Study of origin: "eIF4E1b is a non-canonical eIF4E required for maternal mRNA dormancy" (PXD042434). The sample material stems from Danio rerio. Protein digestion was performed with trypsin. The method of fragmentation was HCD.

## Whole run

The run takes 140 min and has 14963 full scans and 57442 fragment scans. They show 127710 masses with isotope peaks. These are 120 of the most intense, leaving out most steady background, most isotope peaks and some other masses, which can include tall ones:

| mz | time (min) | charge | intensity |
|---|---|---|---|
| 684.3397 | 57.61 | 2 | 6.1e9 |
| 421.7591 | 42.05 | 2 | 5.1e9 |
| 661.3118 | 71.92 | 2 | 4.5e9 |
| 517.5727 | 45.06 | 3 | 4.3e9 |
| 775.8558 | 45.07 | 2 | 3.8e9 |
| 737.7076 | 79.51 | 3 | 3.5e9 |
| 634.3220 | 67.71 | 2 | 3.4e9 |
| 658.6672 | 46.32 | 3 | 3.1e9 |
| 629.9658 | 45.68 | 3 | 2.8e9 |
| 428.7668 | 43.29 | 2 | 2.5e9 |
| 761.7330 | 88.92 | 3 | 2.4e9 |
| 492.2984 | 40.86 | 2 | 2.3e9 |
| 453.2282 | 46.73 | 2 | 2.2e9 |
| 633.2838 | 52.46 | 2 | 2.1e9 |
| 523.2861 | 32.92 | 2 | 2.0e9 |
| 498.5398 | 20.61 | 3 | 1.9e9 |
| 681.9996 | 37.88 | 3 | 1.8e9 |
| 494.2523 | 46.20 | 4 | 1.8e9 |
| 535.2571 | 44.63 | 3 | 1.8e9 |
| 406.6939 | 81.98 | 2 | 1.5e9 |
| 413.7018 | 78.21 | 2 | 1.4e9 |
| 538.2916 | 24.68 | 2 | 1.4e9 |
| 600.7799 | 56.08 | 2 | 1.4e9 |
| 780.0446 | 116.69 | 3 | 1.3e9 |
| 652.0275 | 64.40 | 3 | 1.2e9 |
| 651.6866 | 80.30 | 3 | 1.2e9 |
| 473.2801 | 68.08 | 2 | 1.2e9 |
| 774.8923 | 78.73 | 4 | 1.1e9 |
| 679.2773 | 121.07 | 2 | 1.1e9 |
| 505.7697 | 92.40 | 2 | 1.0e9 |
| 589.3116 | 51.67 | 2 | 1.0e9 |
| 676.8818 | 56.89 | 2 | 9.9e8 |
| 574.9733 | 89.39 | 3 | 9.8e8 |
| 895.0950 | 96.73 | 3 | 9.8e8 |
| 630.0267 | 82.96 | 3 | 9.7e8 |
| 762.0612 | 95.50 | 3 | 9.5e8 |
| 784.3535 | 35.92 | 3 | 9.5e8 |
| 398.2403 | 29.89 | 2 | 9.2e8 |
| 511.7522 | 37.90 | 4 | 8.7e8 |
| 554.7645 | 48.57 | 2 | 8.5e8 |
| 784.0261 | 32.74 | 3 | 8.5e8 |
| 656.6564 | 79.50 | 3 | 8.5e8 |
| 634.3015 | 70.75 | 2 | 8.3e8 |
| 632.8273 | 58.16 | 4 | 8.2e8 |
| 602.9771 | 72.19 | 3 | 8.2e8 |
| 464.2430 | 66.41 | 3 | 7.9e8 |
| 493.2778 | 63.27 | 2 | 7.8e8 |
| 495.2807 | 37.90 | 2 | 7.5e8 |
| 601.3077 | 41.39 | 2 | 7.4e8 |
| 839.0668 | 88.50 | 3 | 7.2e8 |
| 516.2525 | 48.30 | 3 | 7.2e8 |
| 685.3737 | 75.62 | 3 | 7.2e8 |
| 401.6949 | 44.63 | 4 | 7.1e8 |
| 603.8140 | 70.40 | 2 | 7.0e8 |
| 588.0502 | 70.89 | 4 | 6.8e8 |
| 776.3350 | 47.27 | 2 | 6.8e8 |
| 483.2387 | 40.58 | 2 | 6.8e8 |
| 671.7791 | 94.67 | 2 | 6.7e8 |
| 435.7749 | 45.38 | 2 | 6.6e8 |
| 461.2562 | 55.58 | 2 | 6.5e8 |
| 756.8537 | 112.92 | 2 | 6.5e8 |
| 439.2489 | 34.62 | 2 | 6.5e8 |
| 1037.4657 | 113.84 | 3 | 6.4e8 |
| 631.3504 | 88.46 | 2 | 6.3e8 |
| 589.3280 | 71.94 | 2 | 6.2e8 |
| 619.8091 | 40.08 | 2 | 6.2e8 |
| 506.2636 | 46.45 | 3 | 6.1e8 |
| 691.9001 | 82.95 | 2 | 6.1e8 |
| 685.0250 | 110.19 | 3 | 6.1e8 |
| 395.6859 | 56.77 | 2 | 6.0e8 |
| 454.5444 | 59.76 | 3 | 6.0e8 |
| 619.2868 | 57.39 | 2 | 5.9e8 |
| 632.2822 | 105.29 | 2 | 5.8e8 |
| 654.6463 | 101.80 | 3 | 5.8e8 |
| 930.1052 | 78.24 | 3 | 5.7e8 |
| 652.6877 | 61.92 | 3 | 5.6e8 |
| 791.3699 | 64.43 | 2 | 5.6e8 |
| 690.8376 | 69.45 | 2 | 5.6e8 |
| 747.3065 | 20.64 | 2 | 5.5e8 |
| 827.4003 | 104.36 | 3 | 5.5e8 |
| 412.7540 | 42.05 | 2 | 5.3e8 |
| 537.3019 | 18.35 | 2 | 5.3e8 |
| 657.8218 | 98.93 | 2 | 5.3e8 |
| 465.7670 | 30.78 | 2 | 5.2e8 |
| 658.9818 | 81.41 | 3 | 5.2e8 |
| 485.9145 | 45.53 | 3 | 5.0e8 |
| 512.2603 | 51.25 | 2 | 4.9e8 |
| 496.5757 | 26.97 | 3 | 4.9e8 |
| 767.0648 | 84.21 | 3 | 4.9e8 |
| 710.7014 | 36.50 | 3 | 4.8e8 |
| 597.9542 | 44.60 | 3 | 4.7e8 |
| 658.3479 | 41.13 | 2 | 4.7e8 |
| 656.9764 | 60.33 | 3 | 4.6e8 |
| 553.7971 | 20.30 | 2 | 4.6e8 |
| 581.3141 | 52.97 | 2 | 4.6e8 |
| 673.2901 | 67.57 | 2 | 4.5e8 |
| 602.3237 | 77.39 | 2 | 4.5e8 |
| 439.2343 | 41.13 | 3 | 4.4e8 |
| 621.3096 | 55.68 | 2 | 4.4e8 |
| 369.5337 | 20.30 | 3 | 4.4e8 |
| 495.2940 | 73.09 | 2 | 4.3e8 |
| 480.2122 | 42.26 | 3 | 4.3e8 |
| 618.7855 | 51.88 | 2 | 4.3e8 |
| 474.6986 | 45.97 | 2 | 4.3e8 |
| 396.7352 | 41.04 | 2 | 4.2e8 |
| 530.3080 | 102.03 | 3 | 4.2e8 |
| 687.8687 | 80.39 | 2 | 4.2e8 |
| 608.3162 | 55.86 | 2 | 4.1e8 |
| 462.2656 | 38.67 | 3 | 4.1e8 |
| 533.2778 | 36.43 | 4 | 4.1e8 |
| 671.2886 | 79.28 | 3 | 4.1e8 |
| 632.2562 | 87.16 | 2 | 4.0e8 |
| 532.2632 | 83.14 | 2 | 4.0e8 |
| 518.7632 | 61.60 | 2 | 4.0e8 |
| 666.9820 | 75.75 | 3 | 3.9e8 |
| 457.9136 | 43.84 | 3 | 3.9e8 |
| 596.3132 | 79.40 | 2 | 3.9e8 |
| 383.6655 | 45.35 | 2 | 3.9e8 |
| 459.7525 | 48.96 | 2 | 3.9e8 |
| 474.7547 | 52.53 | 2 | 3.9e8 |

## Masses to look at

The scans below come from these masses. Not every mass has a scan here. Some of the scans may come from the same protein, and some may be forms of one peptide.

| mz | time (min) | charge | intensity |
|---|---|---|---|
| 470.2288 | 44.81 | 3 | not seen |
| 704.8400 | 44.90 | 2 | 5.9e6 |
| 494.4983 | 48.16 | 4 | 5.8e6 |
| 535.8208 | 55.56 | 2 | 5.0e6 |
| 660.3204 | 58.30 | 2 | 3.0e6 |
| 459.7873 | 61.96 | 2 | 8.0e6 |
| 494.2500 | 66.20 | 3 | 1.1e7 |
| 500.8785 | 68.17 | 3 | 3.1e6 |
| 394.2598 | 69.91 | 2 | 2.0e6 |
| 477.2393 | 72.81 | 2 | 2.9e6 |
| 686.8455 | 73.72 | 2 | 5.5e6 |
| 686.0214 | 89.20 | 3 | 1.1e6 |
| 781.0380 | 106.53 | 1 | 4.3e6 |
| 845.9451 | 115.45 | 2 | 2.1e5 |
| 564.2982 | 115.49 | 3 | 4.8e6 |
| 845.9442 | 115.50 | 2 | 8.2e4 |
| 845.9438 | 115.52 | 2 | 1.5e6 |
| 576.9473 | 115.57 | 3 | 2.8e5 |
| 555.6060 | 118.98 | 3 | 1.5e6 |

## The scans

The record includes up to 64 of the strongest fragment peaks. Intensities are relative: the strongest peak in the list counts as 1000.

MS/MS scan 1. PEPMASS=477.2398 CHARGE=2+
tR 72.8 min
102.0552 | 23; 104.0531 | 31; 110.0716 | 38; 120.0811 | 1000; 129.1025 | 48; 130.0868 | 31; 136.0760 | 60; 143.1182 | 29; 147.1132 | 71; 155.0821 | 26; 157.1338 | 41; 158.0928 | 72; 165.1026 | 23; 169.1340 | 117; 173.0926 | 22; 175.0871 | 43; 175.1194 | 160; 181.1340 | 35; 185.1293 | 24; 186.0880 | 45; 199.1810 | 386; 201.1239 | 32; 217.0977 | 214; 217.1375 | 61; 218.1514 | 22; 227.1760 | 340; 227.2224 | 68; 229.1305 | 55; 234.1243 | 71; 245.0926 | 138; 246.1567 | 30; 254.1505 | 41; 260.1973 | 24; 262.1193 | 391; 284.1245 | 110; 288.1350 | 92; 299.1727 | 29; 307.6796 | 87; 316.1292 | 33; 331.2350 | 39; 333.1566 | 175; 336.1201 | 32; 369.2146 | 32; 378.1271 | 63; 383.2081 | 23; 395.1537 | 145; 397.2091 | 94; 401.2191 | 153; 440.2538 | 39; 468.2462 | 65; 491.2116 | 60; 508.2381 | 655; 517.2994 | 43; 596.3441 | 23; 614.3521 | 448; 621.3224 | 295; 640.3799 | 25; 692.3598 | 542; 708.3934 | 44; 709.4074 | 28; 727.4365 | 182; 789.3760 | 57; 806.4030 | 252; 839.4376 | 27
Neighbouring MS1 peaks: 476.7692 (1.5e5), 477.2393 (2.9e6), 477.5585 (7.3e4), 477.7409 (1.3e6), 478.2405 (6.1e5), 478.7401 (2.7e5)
Assignment: FNAILC[+45.9877]AR (prob. 90%)
Annotation: 120.0811 [imm(F)], 157.1338 [int. AI-28], 158.0928 [y(1)-17], 175.1194 [y(1)], 185.1293 [int. AI], 186.0880 [int. NA], 199.1810 [int. IL-28], 227.1760 [int. IL], 229.1305 [y(2)-17], 234.1243 [a(2)], 245.0926 [b(2)-17], 246.1567 [y(2)], 262.1193 [b(2)], 299.1727 [int. NAI], 316.1292 [b(3)-17], 333.1566 [b(3)], 378.1271 [y(3)-17], 395.1537 [y(3)], 491.2116 [y(4)-17], 508.2381 [y(4)], 621.3224 [y(5)], 692.3598 [y(6)], 789.3760 [y(7)-17], 806.4030 [y(7)]

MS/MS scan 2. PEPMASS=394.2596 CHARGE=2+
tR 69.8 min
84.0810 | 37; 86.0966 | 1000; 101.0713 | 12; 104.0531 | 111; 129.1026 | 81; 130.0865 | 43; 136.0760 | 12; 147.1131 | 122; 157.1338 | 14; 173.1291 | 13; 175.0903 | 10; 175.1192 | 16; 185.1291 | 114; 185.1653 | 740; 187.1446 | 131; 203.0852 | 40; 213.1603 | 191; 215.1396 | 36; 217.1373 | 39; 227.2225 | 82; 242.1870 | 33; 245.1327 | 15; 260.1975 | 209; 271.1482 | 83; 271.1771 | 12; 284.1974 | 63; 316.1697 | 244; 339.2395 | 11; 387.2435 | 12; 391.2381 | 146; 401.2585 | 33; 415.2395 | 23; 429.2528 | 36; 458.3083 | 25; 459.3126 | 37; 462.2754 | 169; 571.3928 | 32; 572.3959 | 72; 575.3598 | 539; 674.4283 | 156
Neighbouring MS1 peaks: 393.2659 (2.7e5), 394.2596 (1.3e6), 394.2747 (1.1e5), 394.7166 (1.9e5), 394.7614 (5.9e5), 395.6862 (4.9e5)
Assignment: LVLAMLK (prob. 99%)
Annotation: 84.0810 [imm(K-17)], 86.0966 [imm(L/I)], 104.0531 [imm(M)], 129.1026 [y(1)-18], 130.0865 [y(1)-17], 147.1131 [y(1)], 157.1338 [int. LA-28], 175.0903 [int. AM-28], 185.1291 [int. LA], 185.1653 [a(2)], 203.0852 [int. AM], 213.1603 [b(2)], 217.1373 [int. ML-28], 242.1870 [y(2)-18], 245.1327 [int. ML], 260.1975 [y(2)], 284.1974 [int. VLA], 316.1697 [int. LAM], 391.2381 [y(3)], 415.2395 [int. VLAM], 429.2528 [int. LAML], 462.2754 [y(4)], 575.3598 [y(5)], 674.4283 [y(6)]

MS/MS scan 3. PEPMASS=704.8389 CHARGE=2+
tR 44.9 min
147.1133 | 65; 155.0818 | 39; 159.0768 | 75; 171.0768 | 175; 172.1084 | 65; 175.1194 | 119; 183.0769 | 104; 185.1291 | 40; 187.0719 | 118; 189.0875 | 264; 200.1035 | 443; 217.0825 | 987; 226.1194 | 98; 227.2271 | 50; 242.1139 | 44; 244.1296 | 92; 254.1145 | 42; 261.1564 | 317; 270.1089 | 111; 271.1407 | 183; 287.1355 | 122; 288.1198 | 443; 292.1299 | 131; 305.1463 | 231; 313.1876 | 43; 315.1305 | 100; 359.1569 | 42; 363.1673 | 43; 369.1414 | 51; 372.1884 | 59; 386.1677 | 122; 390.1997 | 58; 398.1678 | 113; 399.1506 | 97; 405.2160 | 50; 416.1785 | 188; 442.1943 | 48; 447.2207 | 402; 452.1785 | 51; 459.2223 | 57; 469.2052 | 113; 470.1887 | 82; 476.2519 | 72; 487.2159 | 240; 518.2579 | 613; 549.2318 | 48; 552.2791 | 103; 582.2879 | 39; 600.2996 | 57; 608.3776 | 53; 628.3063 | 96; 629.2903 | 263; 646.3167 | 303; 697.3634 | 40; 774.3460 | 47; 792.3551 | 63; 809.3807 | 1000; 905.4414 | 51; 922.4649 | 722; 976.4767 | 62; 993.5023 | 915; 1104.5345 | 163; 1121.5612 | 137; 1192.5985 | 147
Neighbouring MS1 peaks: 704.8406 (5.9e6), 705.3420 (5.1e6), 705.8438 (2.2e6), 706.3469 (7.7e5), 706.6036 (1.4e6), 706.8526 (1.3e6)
Assignment: TDAQALYQAGENK (prob. 99%)
Annotation: 147.1133 [y(1)], 159.0768 [int. DA-28], 172.1084 [int. AQ-28], 185.1291 [int. AL], 187.0719 [int. DA], 189.0875 [a(2)], 200.1035 [int. AQ], 217.0825 [b(2)], 244.1296 [y(2)-17], 261.1564 [y(2)], 270.1089 [b(3)-18], 271.1407 [int. AQA], 288.1198 [b(3)], 292.1299 [int. YQ], 313.1876 [int. QAL], 315.1305 [int. DAQ], 363.1673 [int. YQA], 372.1884 [y(3)-18], 386.1677 [int. DAQA], 390.1997 [y(3)], 398.1678 [b(4)-18], 399.1506 [b(4)-17], 405.2160 [int. LYQ], 416.1785 [b(4)], 447.2207 [y(4)], 459.2223 [a(5)], 469.2052 [b(5)-18], 470.1887 [b(5)-17], 476.2519 [int. QALY], 487.2159 [b(5)], 518.2579 [y(5)], 552.2791 [y(10)-18^2+], 582.2879 [b(6)-18], 600.2996 [b(6)], 628.3063 [y(6)-18], 629.2903 [y(6)-17], 646.3167 [y(6)], 792.3551 [y(7)-17], 809.3807 [y(7)], 905.4414 [y(8)-17], 922.4649 [y(8)], 976.4767 [y(9)-17], 993.5023 [y(9)], 1104.5345 [y(10)-17], 1121.5612 [y(10)], 1192.5985 [y(11)]

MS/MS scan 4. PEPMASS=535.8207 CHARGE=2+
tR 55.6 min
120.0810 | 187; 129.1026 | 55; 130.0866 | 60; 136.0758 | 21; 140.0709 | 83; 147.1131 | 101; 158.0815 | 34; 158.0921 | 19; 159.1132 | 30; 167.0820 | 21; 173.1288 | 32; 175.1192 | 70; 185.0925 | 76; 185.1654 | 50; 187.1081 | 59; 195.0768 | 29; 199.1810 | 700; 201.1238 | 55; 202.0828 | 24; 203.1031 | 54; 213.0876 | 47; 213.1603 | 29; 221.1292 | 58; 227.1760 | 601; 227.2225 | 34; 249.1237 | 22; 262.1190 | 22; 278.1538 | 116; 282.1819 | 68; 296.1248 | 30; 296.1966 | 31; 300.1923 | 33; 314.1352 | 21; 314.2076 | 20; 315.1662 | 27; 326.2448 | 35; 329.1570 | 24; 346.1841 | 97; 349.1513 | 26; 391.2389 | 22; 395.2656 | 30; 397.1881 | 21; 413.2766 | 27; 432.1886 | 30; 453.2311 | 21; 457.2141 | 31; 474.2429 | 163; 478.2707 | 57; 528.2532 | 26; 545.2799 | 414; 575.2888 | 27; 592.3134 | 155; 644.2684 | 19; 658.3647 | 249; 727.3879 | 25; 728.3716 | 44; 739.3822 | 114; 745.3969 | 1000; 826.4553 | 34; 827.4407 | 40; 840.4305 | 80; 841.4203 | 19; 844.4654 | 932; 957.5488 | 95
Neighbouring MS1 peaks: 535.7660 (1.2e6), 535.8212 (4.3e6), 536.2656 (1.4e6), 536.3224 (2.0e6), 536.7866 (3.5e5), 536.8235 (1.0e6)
Assignment: LLVSLAQGNR (prob. 99%)
Annotation: 158.0921 [y(1)-17], 159.1132 [int. VS-28], 173.1288 [int. SL-28], 175.1192 [y(1)], 185.1654 [int. LV-28], 187.1081 [int. VS], 199.1810 [a(2)], 201.1238 [int. SL], 213.1603 [int. LV], 227.1760 [b(2)], 282.1819 [int. LVS-18], 300.1923 [int. LVS], 326.2448 [b(3)], 329.1570 [y(3)-17], 346.1841 [y(3)], 395.2656 [b(4)-18], 413.2766 [b(4)], 457.2141 [y(4)-17], 474.2429 [y(4)], 528.2532 [y(5)-17], 545.2799 [y(5)], 658.3647 [y(6)], 727.3879 [y(7)-18], 728.3716 [y(7)-17], 745.3969 [y(7)], 826.4553 [y(8)-18], 827.4407 [y(8)-17], 844.4654 [y(8)], 957.5488 [y(9)]

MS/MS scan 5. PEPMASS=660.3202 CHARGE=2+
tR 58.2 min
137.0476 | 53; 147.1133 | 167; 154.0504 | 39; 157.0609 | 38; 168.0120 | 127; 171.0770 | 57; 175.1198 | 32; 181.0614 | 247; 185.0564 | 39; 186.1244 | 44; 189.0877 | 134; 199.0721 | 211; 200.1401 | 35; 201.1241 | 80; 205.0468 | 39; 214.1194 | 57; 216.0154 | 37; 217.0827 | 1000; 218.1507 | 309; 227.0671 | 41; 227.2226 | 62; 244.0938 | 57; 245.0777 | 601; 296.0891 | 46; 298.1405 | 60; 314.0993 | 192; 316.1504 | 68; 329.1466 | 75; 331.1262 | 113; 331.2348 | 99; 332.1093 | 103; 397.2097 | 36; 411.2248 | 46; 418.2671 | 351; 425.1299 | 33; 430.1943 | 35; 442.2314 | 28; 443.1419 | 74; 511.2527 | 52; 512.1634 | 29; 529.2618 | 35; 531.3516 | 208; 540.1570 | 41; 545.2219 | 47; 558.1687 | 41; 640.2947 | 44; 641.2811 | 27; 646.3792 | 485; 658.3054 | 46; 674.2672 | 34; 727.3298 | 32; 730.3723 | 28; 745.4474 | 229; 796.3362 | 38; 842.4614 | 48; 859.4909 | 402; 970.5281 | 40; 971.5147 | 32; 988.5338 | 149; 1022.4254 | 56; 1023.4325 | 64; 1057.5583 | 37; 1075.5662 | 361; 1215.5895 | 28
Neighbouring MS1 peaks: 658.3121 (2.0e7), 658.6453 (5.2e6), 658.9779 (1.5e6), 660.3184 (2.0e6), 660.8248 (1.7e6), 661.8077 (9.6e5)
Assignment: DESENVDISIAK (prob. 99%)
Annotation: 147.1133 [y(1)], 186.1244 [int. NV-28], 200.1401 [y(2)-18], 201.1241 [y(2)-17], 214.1194 [int. NV], 217.0827 [a(2)], 218.1507 [y(2)], 227.0671 [b(2)-18], 244.0938 [int. EN], 245.0777 [b(2)], 298.1405 [int. DIS-18], 314.0993 [b(3)-18], 316.1504 [int. DIS], 329.1466 [int. NVD], 331.1262 [int. SEN], 331.2348 [y(3)], 332.1093 [b(3)], 418.2671 [y(4)], 430.1943 [int. SENV], 442.2314 [int. NVDI], 443.1419 [b(4)-18], 531.3516 [y(5)], 558.1687 [b(5)-17], 646.3792 [y(6)], 674.2672 [b(6)], 745.4474 [y(7)], 842.4614 [y(8)-17], 859.4909 [y(8)], 970.5281 [y(9)-18], 971.5147 [y(9)-17], 988.5338 [y(9)], 1057.5583 [y(10)-18], 1075.5662 [y(10)]

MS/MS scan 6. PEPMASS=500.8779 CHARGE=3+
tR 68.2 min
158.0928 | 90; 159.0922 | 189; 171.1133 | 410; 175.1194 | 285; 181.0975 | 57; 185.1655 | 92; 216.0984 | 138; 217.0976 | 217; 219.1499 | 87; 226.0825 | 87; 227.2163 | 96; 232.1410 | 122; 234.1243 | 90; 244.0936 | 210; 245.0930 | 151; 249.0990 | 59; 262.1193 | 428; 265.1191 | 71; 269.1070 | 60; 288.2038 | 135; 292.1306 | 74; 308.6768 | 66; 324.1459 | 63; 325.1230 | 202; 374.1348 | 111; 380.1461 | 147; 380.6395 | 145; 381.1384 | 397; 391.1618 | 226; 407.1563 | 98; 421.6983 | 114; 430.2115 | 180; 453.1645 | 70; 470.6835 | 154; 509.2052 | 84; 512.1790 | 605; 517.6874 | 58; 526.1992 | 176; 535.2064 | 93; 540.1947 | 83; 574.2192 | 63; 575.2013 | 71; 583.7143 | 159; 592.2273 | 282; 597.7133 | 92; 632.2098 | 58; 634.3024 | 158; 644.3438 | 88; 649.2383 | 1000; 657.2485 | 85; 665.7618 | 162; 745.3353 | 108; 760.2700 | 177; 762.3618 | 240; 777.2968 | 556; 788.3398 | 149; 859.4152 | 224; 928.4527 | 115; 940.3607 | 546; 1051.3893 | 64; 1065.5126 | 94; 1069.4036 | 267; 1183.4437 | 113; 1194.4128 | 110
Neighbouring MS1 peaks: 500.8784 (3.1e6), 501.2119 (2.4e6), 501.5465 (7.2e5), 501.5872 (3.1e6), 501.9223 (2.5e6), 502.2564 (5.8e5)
Assignment: AVFNEYQHMC[+45.9877]GR (prob. 90%)
Annotation: 158.0928 [y(1)-17], 171.1133 [b(2)], 175.1194 [y(1)], 216.0984 [int. NE-28], 226.0825 [int. NE-18], 232.1410 [y(2)], 234.1243 [int. FN-28], 244.0936 [int. NE], 262.1193 [int. FN], 269.1070 [int. HM], 292.1306 [int. YQ], 325.1230 [y(5)^2+], 380.6395 [y(6)-17^2+], 381.1384 [y(3)], 391.1618 [int. FNE], 407.1563 [int. NEY], 470.6835 [y(7)^2+], 512.1790 [y(4)], 526.1992 [y(8)-18^2+], 535.2064 [y(8)^2+], 583.7143 [y(9)-17^2+], 592.2273 [y(9)^2+], 632.2098 [y(5)-17], 649.2383 [y(5)], 657.2485 [y(10)-17^2+], 665.7618 [y(10)^2+], 760.2700 [y(6)-17], 777.2968 [y(6)], 940.3607 [y(7)], 1051.3893 [y(8)-18], 1069.4036 [y(8)], 1183.4437 [y(9)]

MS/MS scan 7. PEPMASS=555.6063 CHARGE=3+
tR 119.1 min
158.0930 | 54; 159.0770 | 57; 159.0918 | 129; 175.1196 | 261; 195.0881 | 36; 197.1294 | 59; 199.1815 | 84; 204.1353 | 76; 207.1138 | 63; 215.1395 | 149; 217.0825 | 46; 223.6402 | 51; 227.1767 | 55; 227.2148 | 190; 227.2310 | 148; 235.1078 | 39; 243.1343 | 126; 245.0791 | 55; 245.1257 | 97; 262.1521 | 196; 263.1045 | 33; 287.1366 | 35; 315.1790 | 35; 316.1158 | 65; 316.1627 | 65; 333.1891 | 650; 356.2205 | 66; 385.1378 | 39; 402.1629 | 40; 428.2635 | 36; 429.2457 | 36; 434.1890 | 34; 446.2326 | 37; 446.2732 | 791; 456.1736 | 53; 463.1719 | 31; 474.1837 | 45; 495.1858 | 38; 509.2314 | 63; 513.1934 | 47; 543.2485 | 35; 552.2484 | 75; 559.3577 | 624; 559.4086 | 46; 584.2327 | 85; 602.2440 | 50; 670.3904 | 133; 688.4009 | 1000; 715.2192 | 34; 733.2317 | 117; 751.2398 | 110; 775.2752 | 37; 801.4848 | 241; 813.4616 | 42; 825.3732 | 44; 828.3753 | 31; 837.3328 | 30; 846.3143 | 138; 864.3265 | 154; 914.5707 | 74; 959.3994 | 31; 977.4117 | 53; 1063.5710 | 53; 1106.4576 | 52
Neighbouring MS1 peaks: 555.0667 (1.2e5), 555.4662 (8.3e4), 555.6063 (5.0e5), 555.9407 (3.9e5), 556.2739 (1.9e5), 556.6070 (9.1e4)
Assignment: GAGTDEAC[+45.9877]LIEILASR (prob. 90%)
Annotation: 158.0930 [a(3)], 159.0770 [int. GT], 175.1196 [y(1)], 199.1815 [int. LI-28], 215.1395 [int. IE-28], 217.0825 [int. TD], 223.6402 [y(4)^2+], 227.1767 [int. LI], 243.1343 [int. IE], 245.0791 [int. DE], 245.1257 [y(2)-17], 262.1521 [y(2)], 287.1366 [b(4)], 315.1790 [y(3)-18], 316.1158 [int. DEA], 316.1627 [y(3)-17], 333.1891 [y(3)], 356.2205 [int. LIE], 402.1629 [b(5)], 428.2635 [y(4)-18], 429.2457 [y(4)-17], 446.2732 [y(4)], 463.1719 [int. EAC[+45.9877]L], 513.1934 [b(6)-18], 559.3577 [y(5)], 584.2327 [b(7)-18], 602.2440 [b(7)], 670.3904 [y(6)-18], 688.4009 [y(6)], 733.2317 [b(8)-18], 751.2398 [b(8)], 801.4848 [y(7)], 846.3143 [b(9)-18], 864.3265 [b(9)], 914.5707 [y(8)], 959.3994 [b(10)-18], 977.4117 [b(10)], 1063.5710 [y(9)], 1106.4576 [b(11)]

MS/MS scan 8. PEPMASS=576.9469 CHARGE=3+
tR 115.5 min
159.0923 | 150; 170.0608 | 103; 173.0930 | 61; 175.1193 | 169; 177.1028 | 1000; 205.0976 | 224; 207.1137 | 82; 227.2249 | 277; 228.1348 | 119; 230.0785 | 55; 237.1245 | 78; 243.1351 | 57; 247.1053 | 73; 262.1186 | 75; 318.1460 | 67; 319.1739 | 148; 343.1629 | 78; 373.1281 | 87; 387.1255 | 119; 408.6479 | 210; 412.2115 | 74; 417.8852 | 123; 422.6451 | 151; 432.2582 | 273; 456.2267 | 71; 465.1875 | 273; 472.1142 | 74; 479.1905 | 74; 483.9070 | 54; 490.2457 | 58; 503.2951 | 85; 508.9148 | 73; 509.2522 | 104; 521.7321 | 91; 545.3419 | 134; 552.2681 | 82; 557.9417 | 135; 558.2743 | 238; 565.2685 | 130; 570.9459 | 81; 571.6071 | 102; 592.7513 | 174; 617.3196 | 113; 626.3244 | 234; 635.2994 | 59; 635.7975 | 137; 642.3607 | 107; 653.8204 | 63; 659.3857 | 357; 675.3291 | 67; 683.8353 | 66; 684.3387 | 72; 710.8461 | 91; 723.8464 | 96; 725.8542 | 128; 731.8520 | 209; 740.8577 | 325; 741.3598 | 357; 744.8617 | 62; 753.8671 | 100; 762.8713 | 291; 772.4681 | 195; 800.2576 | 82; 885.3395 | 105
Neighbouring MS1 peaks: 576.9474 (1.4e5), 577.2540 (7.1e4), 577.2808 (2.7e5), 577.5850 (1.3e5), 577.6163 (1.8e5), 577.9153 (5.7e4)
Assignment: GFGTDEQAIINLLGSR with a calcium ion in place of two protons (+37.947 Da); the site is not settled (prob. 90%)
Annotation: 175.1193 [y(1)], 177.1028 [a(2)], 205.0976 [b(2)], 228.1348 [int. IN], 262.1186 [b(3)], 319.1739 [y(3)], 432.2582 [y(4)], 508.9148 [y(14)^3+], 509.2522 [y(14)^3+ isotope], 545.3419 [y(5)], 557.9417 [y(15)^3+], 558.2743 [y(15)^3+ isotope], 570.9459 [prec-18^3+], 617.3196 [y(11)-18^2+], 626.3244 [y(11)^2+], 642.3607 [y(6)-17], 659.3857 [y(6)], 675.3291 [y(12)-17^2+], 683.8353 [y(12)^2+], 684.3387 [y(12)^2+ isotope], 725.8542 [y(13)-17^2+], 753.8671 [y(14)-18^2+], 762.8713 [y(14)^2+], 772.4681 [y(7)]

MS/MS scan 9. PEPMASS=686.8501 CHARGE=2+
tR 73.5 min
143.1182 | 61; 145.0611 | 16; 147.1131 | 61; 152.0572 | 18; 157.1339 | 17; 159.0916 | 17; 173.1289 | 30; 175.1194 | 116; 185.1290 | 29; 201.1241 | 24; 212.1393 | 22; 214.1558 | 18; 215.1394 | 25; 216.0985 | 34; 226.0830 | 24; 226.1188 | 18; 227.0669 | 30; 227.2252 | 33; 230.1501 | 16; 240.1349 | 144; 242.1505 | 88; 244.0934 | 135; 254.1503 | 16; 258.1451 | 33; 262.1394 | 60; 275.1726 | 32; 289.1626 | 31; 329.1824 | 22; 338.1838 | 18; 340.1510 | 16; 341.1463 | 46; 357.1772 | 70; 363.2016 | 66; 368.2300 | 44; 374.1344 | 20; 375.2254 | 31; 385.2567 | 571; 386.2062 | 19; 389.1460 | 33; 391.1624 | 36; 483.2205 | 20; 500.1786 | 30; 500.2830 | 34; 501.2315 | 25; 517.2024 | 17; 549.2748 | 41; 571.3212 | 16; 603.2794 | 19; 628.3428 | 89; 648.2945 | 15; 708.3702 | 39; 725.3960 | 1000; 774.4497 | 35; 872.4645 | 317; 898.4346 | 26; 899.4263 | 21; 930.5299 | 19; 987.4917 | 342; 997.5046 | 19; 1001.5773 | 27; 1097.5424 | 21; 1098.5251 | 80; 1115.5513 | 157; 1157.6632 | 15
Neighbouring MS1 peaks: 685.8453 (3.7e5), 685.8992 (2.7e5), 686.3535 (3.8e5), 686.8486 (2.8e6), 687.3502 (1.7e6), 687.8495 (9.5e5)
Assignment: GSIQDFPGADPLR (prob. 99%)
Annotation: 145.0611 [b(2)], 173.1289 [int. SI-28], 175.1194 [y(1)], 201.1241 [int. SI], 214.1558 [int. IQ-28], 216.0985 [int. QD-28], 226.1188 [int. PGA], 230.1501 [a(3)], 240.1349 [b(3)-18], 242.1505 [int. IQ], 244.0934 [int. QD], 258.1451 [b(3)], 329.1824 [int. SIQ], 341.1463 [int. PGAD], 357.1772 [int. IQD], 363.2016 [y(7)^2+], 368.2300 [y(3)-17], 385.2567 [y(3)], 386.2062 [b(4)], 391.1624 [int. QDF], 483.2205 [b(5)-18], 500.2830 [y(4)], 501.2315 [b(5)], 549.2748 [y(10)-18^2+], 571.3212 [y(5)], 628.3428 [y(6)], 648.2945 [b(6)], 708.3702 [y(7)-17], 725.3960 [y(7)], 872.4645 [y(8)], 987.4917 [y(9)], 1097.5424 [y(10)-18], 1098.5251 [y(10)-17], 1115.5513 [y(10)]

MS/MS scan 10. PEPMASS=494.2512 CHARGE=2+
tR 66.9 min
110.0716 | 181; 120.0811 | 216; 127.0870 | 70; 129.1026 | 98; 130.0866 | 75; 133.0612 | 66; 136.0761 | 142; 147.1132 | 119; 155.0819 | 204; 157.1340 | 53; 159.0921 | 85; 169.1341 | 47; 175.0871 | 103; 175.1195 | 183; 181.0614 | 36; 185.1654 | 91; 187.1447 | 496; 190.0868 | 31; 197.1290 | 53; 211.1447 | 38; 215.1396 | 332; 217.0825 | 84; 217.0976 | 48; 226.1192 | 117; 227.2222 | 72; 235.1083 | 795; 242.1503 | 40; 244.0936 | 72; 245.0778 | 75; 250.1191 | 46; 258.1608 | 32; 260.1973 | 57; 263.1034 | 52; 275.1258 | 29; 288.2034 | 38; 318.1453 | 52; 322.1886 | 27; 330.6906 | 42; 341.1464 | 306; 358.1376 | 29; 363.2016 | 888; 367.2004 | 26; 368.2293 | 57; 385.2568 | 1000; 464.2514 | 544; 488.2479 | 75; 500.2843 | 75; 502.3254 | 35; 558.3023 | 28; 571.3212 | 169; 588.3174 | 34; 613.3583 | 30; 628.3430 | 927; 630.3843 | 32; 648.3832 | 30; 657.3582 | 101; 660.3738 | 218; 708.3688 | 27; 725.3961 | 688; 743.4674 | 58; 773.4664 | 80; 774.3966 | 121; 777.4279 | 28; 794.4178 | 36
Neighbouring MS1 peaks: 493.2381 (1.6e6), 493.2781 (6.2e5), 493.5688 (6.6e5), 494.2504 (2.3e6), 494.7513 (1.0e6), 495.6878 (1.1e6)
Compared with scan 9, the neutral mass is about 385.20 Da lighter. The peaks in common include scan 9's y(1), y(3), y(4), y(5), y(6), y(7) and y(7)^2+. Shifted by that mass: that scan's b(6) to 263.1034 (b(2) here).
Assignment: DFPGADPLR (prob. 99%)
Annotation: 120.0811 [imm(F)], 127.0870 [int. PG-28], 155.0819 [int. PG], 175.1195 [y(1)], 211.1447 [int. PL], 226.1192 [int. PGA], 235.1083 [a(2)], 244.0936 [int. GAD], 263.1034 [b(2)], 288.2034 [y(2)], 341.1464 [int. PGAD], 363.2016 [y(7)^2+], 368.2293 [y(3)-17], 385.2568 [y(3)], 500.2843 [y(4)], 571.3212 [y(5)], 628.3430 [y(6)], 708.3688 [y(7)-17], 725.3961 [y(7)]

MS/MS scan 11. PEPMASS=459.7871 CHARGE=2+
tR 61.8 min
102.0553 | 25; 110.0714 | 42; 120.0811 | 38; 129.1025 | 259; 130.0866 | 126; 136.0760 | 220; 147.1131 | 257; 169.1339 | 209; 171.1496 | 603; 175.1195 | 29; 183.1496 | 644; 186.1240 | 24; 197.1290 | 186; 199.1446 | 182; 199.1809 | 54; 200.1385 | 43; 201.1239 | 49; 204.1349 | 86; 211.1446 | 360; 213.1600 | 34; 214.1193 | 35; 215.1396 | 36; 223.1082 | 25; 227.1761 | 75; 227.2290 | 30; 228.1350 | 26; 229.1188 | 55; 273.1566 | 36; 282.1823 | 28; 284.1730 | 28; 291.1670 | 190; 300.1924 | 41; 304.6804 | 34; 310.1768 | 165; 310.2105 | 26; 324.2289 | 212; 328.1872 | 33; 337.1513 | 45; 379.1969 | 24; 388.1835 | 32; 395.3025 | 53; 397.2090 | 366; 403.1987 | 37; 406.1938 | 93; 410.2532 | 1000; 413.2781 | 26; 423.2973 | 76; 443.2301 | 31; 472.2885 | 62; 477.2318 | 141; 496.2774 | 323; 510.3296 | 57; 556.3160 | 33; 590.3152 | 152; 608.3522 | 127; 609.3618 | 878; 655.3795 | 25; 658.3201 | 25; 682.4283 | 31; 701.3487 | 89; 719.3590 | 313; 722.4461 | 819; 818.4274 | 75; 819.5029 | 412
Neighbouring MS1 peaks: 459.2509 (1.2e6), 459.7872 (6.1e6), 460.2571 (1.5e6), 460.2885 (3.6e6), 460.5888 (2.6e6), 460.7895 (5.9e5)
Assignment: VPLLVSYK (prob. 99%)
Annotation: 129.1025 [y(1)-18], 130.0866 [y(1)-17], 136.0760 [imm(Y)], 147.1131 [y(1)], 169.1339 [a(2)], 183.1496 [int. PL-28], 197.1290 [b(2)], 199.1809 [int. LL-28], 211.1446 [int. PL], 213.1600 [int. LV], 227.1761 [int. LL], 282.1823 [int. LVS-18], 300.1924 [int. LVS], 310.1768 [y(2)], 310.2105 [b(3)], 324.2289 [int. PLL], 379.1969 [y(3)-18], 395.3025 [a(4)], 397.2090 [y(3)], 410.2532 [y(7)^2+], 413.2781 [int. LLVS], 423.2973 [b(4)], 496.2774 [y(4)], 510.3296 [int. PLLVS], 609.3618 [y(5)], 722.4461 [y(6)], 819.5029 [y(7)]

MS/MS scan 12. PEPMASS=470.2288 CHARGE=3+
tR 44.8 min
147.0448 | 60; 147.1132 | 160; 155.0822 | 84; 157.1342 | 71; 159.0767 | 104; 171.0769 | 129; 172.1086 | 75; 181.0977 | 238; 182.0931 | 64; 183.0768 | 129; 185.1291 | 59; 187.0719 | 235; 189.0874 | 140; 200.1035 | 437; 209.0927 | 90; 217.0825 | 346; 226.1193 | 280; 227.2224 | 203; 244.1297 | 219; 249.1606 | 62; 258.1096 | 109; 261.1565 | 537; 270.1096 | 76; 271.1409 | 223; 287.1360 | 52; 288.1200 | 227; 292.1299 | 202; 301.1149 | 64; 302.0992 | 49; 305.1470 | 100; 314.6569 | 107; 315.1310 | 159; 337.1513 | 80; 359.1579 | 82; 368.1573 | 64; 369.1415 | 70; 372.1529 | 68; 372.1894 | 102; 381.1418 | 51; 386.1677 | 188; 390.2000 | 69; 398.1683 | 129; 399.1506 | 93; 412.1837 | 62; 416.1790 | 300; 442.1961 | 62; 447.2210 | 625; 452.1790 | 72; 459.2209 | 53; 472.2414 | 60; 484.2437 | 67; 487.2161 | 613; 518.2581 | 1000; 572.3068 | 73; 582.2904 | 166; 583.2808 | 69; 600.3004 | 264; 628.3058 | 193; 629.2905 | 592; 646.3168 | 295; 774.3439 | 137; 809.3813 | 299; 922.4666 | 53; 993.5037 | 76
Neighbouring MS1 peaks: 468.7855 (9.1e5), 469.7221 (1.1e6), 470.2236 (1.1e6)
Same neutral mass as scan 3, in a different charge state and at about the same time. Shared peaks include that scan's y(2), y(3), y(4), y(5), y(6), y(7), y(8) and y(9).
Assignment: TDAQALYQAGENK (prob. 99%)
Annotation: 147.1132 [y(1)], 157.1342 [int. AL-28], 159.0767 [int. DA-28], 172.1086 [int. AQ-28], 185.1291 [int. AL], 187.0719 [int. DA], 189.0874 [a(2)], 200.1035 [int. AQ], 217.0825 [b(2)], 244.1297 [y(2)-17], 258.1096 [int. AGE], 261.1565 [y(2)], 270.1096 [b(3)-18], 271.1409 [int. AQA], 288.1200 [b(3)], 292.1299 [int. YQ], 301.1149 [int. GEN], 314.6569 [y(6)-18^2+], 315.1310 [int. DAQ], 372.1529 [int. AGEN], 372.1894 [y(3)-18], 386.1677 [int. DAQA], 390.2000 [y(3)], 398.1683 [b(4)-18], 399.1506 [b(4)-17], 416.1790 [b(4)], 447.2210 [y(4)], 459.2209 [a(5)], 487.2161 [b(5)], 518.2581 [y(5)], 572.3068 [a(6)], 582.2904 [b(6)-18], 600.3004 [b(6)], 628.3058 [y(6)-18], 629.2905 [y(6)-17], 646.3168 [y(6)], 809.3813 [y(7)], 922.4666 [y(8)], 993.5037 [y(9)]

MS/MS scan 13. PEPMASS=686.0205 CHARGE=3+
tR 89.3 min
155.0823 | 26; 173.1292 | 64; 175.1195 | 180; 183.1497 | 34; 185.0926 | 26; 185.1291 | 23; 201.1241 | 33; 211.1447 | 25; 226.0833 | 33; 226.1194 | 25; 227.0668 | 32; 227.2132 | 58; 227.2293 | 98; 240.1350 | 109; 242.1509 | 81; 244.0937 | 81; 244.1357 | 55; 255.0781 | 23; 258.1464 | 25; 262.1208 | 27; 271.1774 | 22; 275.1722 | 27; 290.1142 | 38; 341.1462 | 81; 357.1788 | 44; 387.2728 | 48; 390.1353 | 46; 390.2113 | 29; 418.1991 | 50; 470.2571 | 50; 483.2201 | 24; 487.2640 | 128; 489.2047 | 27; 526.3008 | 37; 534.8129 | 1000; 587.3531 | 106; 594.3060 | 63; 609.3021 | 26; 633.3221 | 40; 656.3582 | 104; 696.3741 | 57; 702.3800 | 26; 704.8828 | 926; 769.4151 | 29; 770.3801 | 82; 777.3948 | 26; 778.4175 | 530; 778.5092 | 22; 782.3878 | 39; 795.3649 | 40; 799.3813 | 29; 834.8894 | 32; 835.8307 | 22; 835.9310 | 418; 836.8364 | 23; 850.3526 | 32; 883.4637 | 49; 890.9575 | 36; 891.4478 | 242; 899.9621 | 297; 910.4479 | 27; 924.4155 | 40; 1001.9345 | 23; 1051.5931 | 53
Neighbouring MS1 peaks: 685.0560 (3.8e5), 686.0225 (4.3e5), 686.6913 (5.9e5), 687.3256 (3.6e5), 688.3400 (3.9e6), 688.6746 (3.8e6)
Against scan 9, this peptide measures about 683.35 Da heavier. Shared peaks include scan 9's b(3) and y(1). Moved by the same mass, divided by the ion's charge: that scan's y(7)^2+ to 704.8828 (y(13)^2+ here).
Assignment: GSIQDFPGADPLRDAEVLR (prob. 99%)
Annotation: 155.0823 [int. PG], 173.1292 [int. SI-28], 175.1195 [y(1)], 183.1497 [int. PL-28], 201.1241 [int. SI], 211.1447 [int. PL], 226.1194 [int. PGA], 240.1350 [b(3)-18], 242.1509 [int. IQ], 244.0937 [int. QD], 258.1464 [b(3)], 271.1774 [y(2)-17], 341.1462 [int. PGAD], 357.1788 [int. IQD], 387.2728 [y(3)], 483.2201 [b(5)-18], 526.3008 [y(9)-17^2+], 534.8129 [y(9)^2+], 587.3531 [y(5)], 656.3582 [y(12)^2+], 696.3741 [y(13)-17^2+], 702.3800 [y(6)], 704.8828 [y(13)^2+], 769.4151 [y(14)-18^2+], 778.4175 [y(14)^2+], 835.9310 [y(15)^2+], 890.9575 [y(16)-18^2+], 891.4478 [y(16)-17^2+], 899.9621 [y(16)^2+], 1051.5931 [y(9)-17]

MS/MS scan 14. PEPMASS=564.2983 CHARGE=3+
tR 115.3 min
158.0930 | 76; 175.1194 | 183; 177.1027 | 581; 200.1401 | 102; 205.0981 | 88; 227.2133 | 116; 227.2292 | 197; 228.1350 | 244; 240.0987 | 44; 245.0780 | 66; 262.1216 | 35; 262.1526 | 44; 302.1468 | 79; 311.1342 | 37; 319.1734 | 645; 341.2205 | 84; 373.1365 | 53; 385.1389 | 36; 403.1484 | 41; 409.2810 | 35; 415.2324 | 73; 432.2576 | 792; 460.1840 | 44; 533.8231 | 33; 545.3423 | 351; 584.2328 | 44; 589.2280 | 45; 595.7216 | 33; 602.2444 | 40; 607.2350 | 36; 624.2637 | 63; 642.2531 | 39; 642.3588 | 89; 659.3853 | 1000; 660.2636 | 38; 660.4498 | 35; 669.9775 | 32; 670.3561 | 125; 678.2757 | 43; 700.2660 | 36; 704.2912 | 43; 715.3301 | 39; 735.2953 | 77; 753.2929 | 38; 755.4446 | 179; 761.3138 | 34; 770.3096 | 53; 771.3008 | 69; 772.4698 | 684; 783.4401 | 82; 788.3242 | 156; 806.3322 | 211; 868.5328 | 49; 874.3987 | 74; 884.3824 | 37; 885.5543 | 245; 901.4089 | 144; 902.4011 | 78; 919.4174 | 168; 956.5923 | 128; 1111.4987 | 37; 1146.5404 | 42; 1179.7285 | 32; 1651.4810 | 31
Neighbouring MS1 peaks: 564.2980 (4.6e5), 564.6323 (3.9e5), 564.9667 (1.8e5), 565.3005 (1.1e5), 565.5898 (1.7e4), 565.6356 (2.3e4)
Compared with scan 8, the neutral mass is about 37.95 Da lighter. Shared peaks include that scan's b(2), b(3), y(1), y(3), y(4), y(5), y(6) and y(7).
Assignment: GFGTDEQAIINLLGSR (prob. 99%)
Annotation: 158.0930 [y(1)-17], 175.1194 [y(1)], 177.1027 [a(2)], 200.1401 [int. IN-28], 205.0981 [b(2)], 228.1350 [int. IN], 245.0780 [int. DE], 262.1216 [b(3)], 262.1526 [y(2)], 302.1468 [y(3)-17], 319.1734 [y(3)], 341.2205 [int. IIN], 373.1365 [int. DEQ], 403.1484 [int. GTDE], 415.2324 [y(4)-17], 432.2576 [y(4)], 460.1840 [b(5)-18], 533.8231 [y(10)-18^2+], 545.3423 [y(5)], 589.2280 [b(6)-18], 607.2350 [b(6)], 642.3588 [y(6)-17], 659.3853 [y(6)], 735.2953 [b(7)], 755.4446 [y(7)-17], 772.4698 [y(7)], 788.3242 [b(8)-18], 806.3322 [b(8)], 868.5328 [y(8)-17], 885.5543 [y(8)], 901.4089 [b(9)-18], 919.4174 [b(9)], 956.5923 [y(9)], 1146.5404 [b(11)]

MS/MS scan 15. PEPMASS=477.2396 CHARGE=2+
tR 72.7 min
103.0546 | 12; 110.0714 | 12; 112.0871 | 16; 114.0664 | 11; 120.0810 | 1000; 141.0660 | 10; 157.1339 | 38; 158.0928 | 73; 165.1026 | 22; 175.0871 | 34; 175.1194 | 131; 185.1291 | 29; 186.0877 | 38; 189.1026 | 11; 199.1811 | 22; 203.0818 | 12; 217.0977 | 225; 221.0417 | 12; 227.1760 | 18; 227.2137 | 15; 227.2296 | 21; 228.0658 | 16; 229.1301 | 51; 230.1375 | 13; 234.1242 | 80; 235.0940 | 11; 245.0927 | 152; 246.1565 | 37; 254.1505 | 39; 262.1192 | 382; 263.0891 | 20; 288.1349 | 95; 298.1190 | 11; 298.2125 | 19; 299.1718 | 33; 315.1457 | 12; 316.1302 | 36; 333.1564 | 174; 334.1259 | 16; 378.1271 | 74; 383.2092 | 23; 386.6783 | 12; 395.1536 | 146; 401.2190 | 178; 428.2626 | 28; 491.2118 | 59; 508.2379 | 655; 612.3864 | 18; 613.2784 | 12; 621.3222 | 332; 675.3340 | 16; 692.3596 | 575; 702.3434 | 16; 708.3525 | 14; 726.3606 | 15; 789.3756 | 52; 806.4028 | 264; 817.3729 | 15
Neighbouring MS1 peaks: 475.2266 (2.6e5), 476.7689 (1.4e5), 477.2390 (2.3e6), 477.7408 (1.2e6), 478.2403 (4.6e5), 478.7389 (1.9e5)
Same precursor as scan 1 and at about the same time. Recurring here: that scan's b(3), y(1), y(2), y(3), y(4), y(5), y(6) and y(7).
Assignment: FNAILC[+45.9877]AR (prob. 90%)
Annotation: 112.0871 [imm(R-17)], 120.0810 [imm(F)], 157.1339 [int. AI-28], 158.0928 [y(1)-17], 175.1194 [y(1)], 185.1291 [int. AI], 186.0877 [int. NA], 199.1811 [int. IL-28], 221.0417 [int. C[+45.9877]A], 227.1760 [int. IL], 229.1301 [y(2)-17], 234.1242 [a(2)], 235.0940 [int. LC[+45.9877]-28], 245.0927 [b(2)-17], 246.1565 [y(2)], 262.1192 [b(2)], 263.0891 [int. LC[+45.9877]], 298.2125 [int. AIL], 299.1718 [int. NAI], 315.1457 [b(3)-18], 316.1302 [b(3)-17], 333.1564 [b(3)], 334.1259 [int. LC[+45.9877]A], 378.1271 [y(3)-17], 395.1536 [y(3)], 491.2118 [y(4)-17], 508.2379 [y(4)], 621.3222 [y(5)], 675.3340 [y(6)-17], 692.3596 [y(6)], 789.3756 [y(7)-17], 806.4028 [y(7)]

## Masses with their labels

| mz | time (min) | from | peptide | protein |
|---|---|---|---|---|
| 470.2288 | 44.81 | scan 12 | TDAQALYQAGENK | anxa11a |
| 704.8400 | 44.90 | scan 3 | TDAQALYQAGENK | anxa11a |
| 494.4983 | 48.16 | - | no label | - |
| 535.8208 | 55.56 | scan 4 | LLVSLAQGNR | anxa11a |
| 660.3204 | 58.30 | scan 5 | DESENVDISIAK | anxa11a |
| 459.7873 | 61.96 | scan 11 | VPLLVSYK | anxa11a |
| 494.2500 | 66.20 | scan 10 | DFPGADPLR | anxa11a |
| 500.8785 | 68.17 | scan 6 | AVFNEYQHMC[+45.9877]GR | anxa11a |
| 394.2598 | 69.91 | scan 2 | LVLAMLK | anxa11a |
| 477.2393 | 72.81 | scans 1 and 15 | FNAILC[+45.9877]AR | anxa11a |
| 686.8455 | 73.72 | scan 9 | GSIQDFPGADPLR | anxa11a |
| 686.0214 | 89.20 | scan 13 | GSIQDFPGADPLRDAEVLR | anxa11a |
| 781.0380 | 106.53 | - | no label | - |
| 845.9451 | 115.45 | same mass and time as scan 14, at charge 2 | GFGTDEQAIINLLGSR | anxa11a |
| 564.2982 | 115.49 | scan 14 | GFGTDEQAIINLLGSR | anxa11a |
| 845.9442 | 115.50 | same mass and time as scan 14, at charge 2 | GFGTDEQAIINLLGSR | anxa11a |
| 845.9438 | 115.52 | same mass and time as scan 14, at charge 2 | GFGTDEQAIINLLGSR | anxa11a |
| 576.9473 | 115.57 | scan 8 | GFGTDEQAIINLLGSR + a calcium ion in place of two protons (+37.947 Da) (site open) | anxa11a |
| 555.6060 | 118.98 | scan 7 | GAGTDEAC[+45.9877]LIEILASR | anxa11a |

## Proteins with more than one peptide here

- Scans 1, 2, 3, 4, 5, 6, 7, 8, 9, 10, 11, 12, 13, 14 and 15: 12 peptides of Annexin (anxa11a, B8A4V2). These scans cover residues 213-231, 236-251, 257-264, 286-292, 308-323, 358-392, 400-407 and 414-425 of its 526 residues.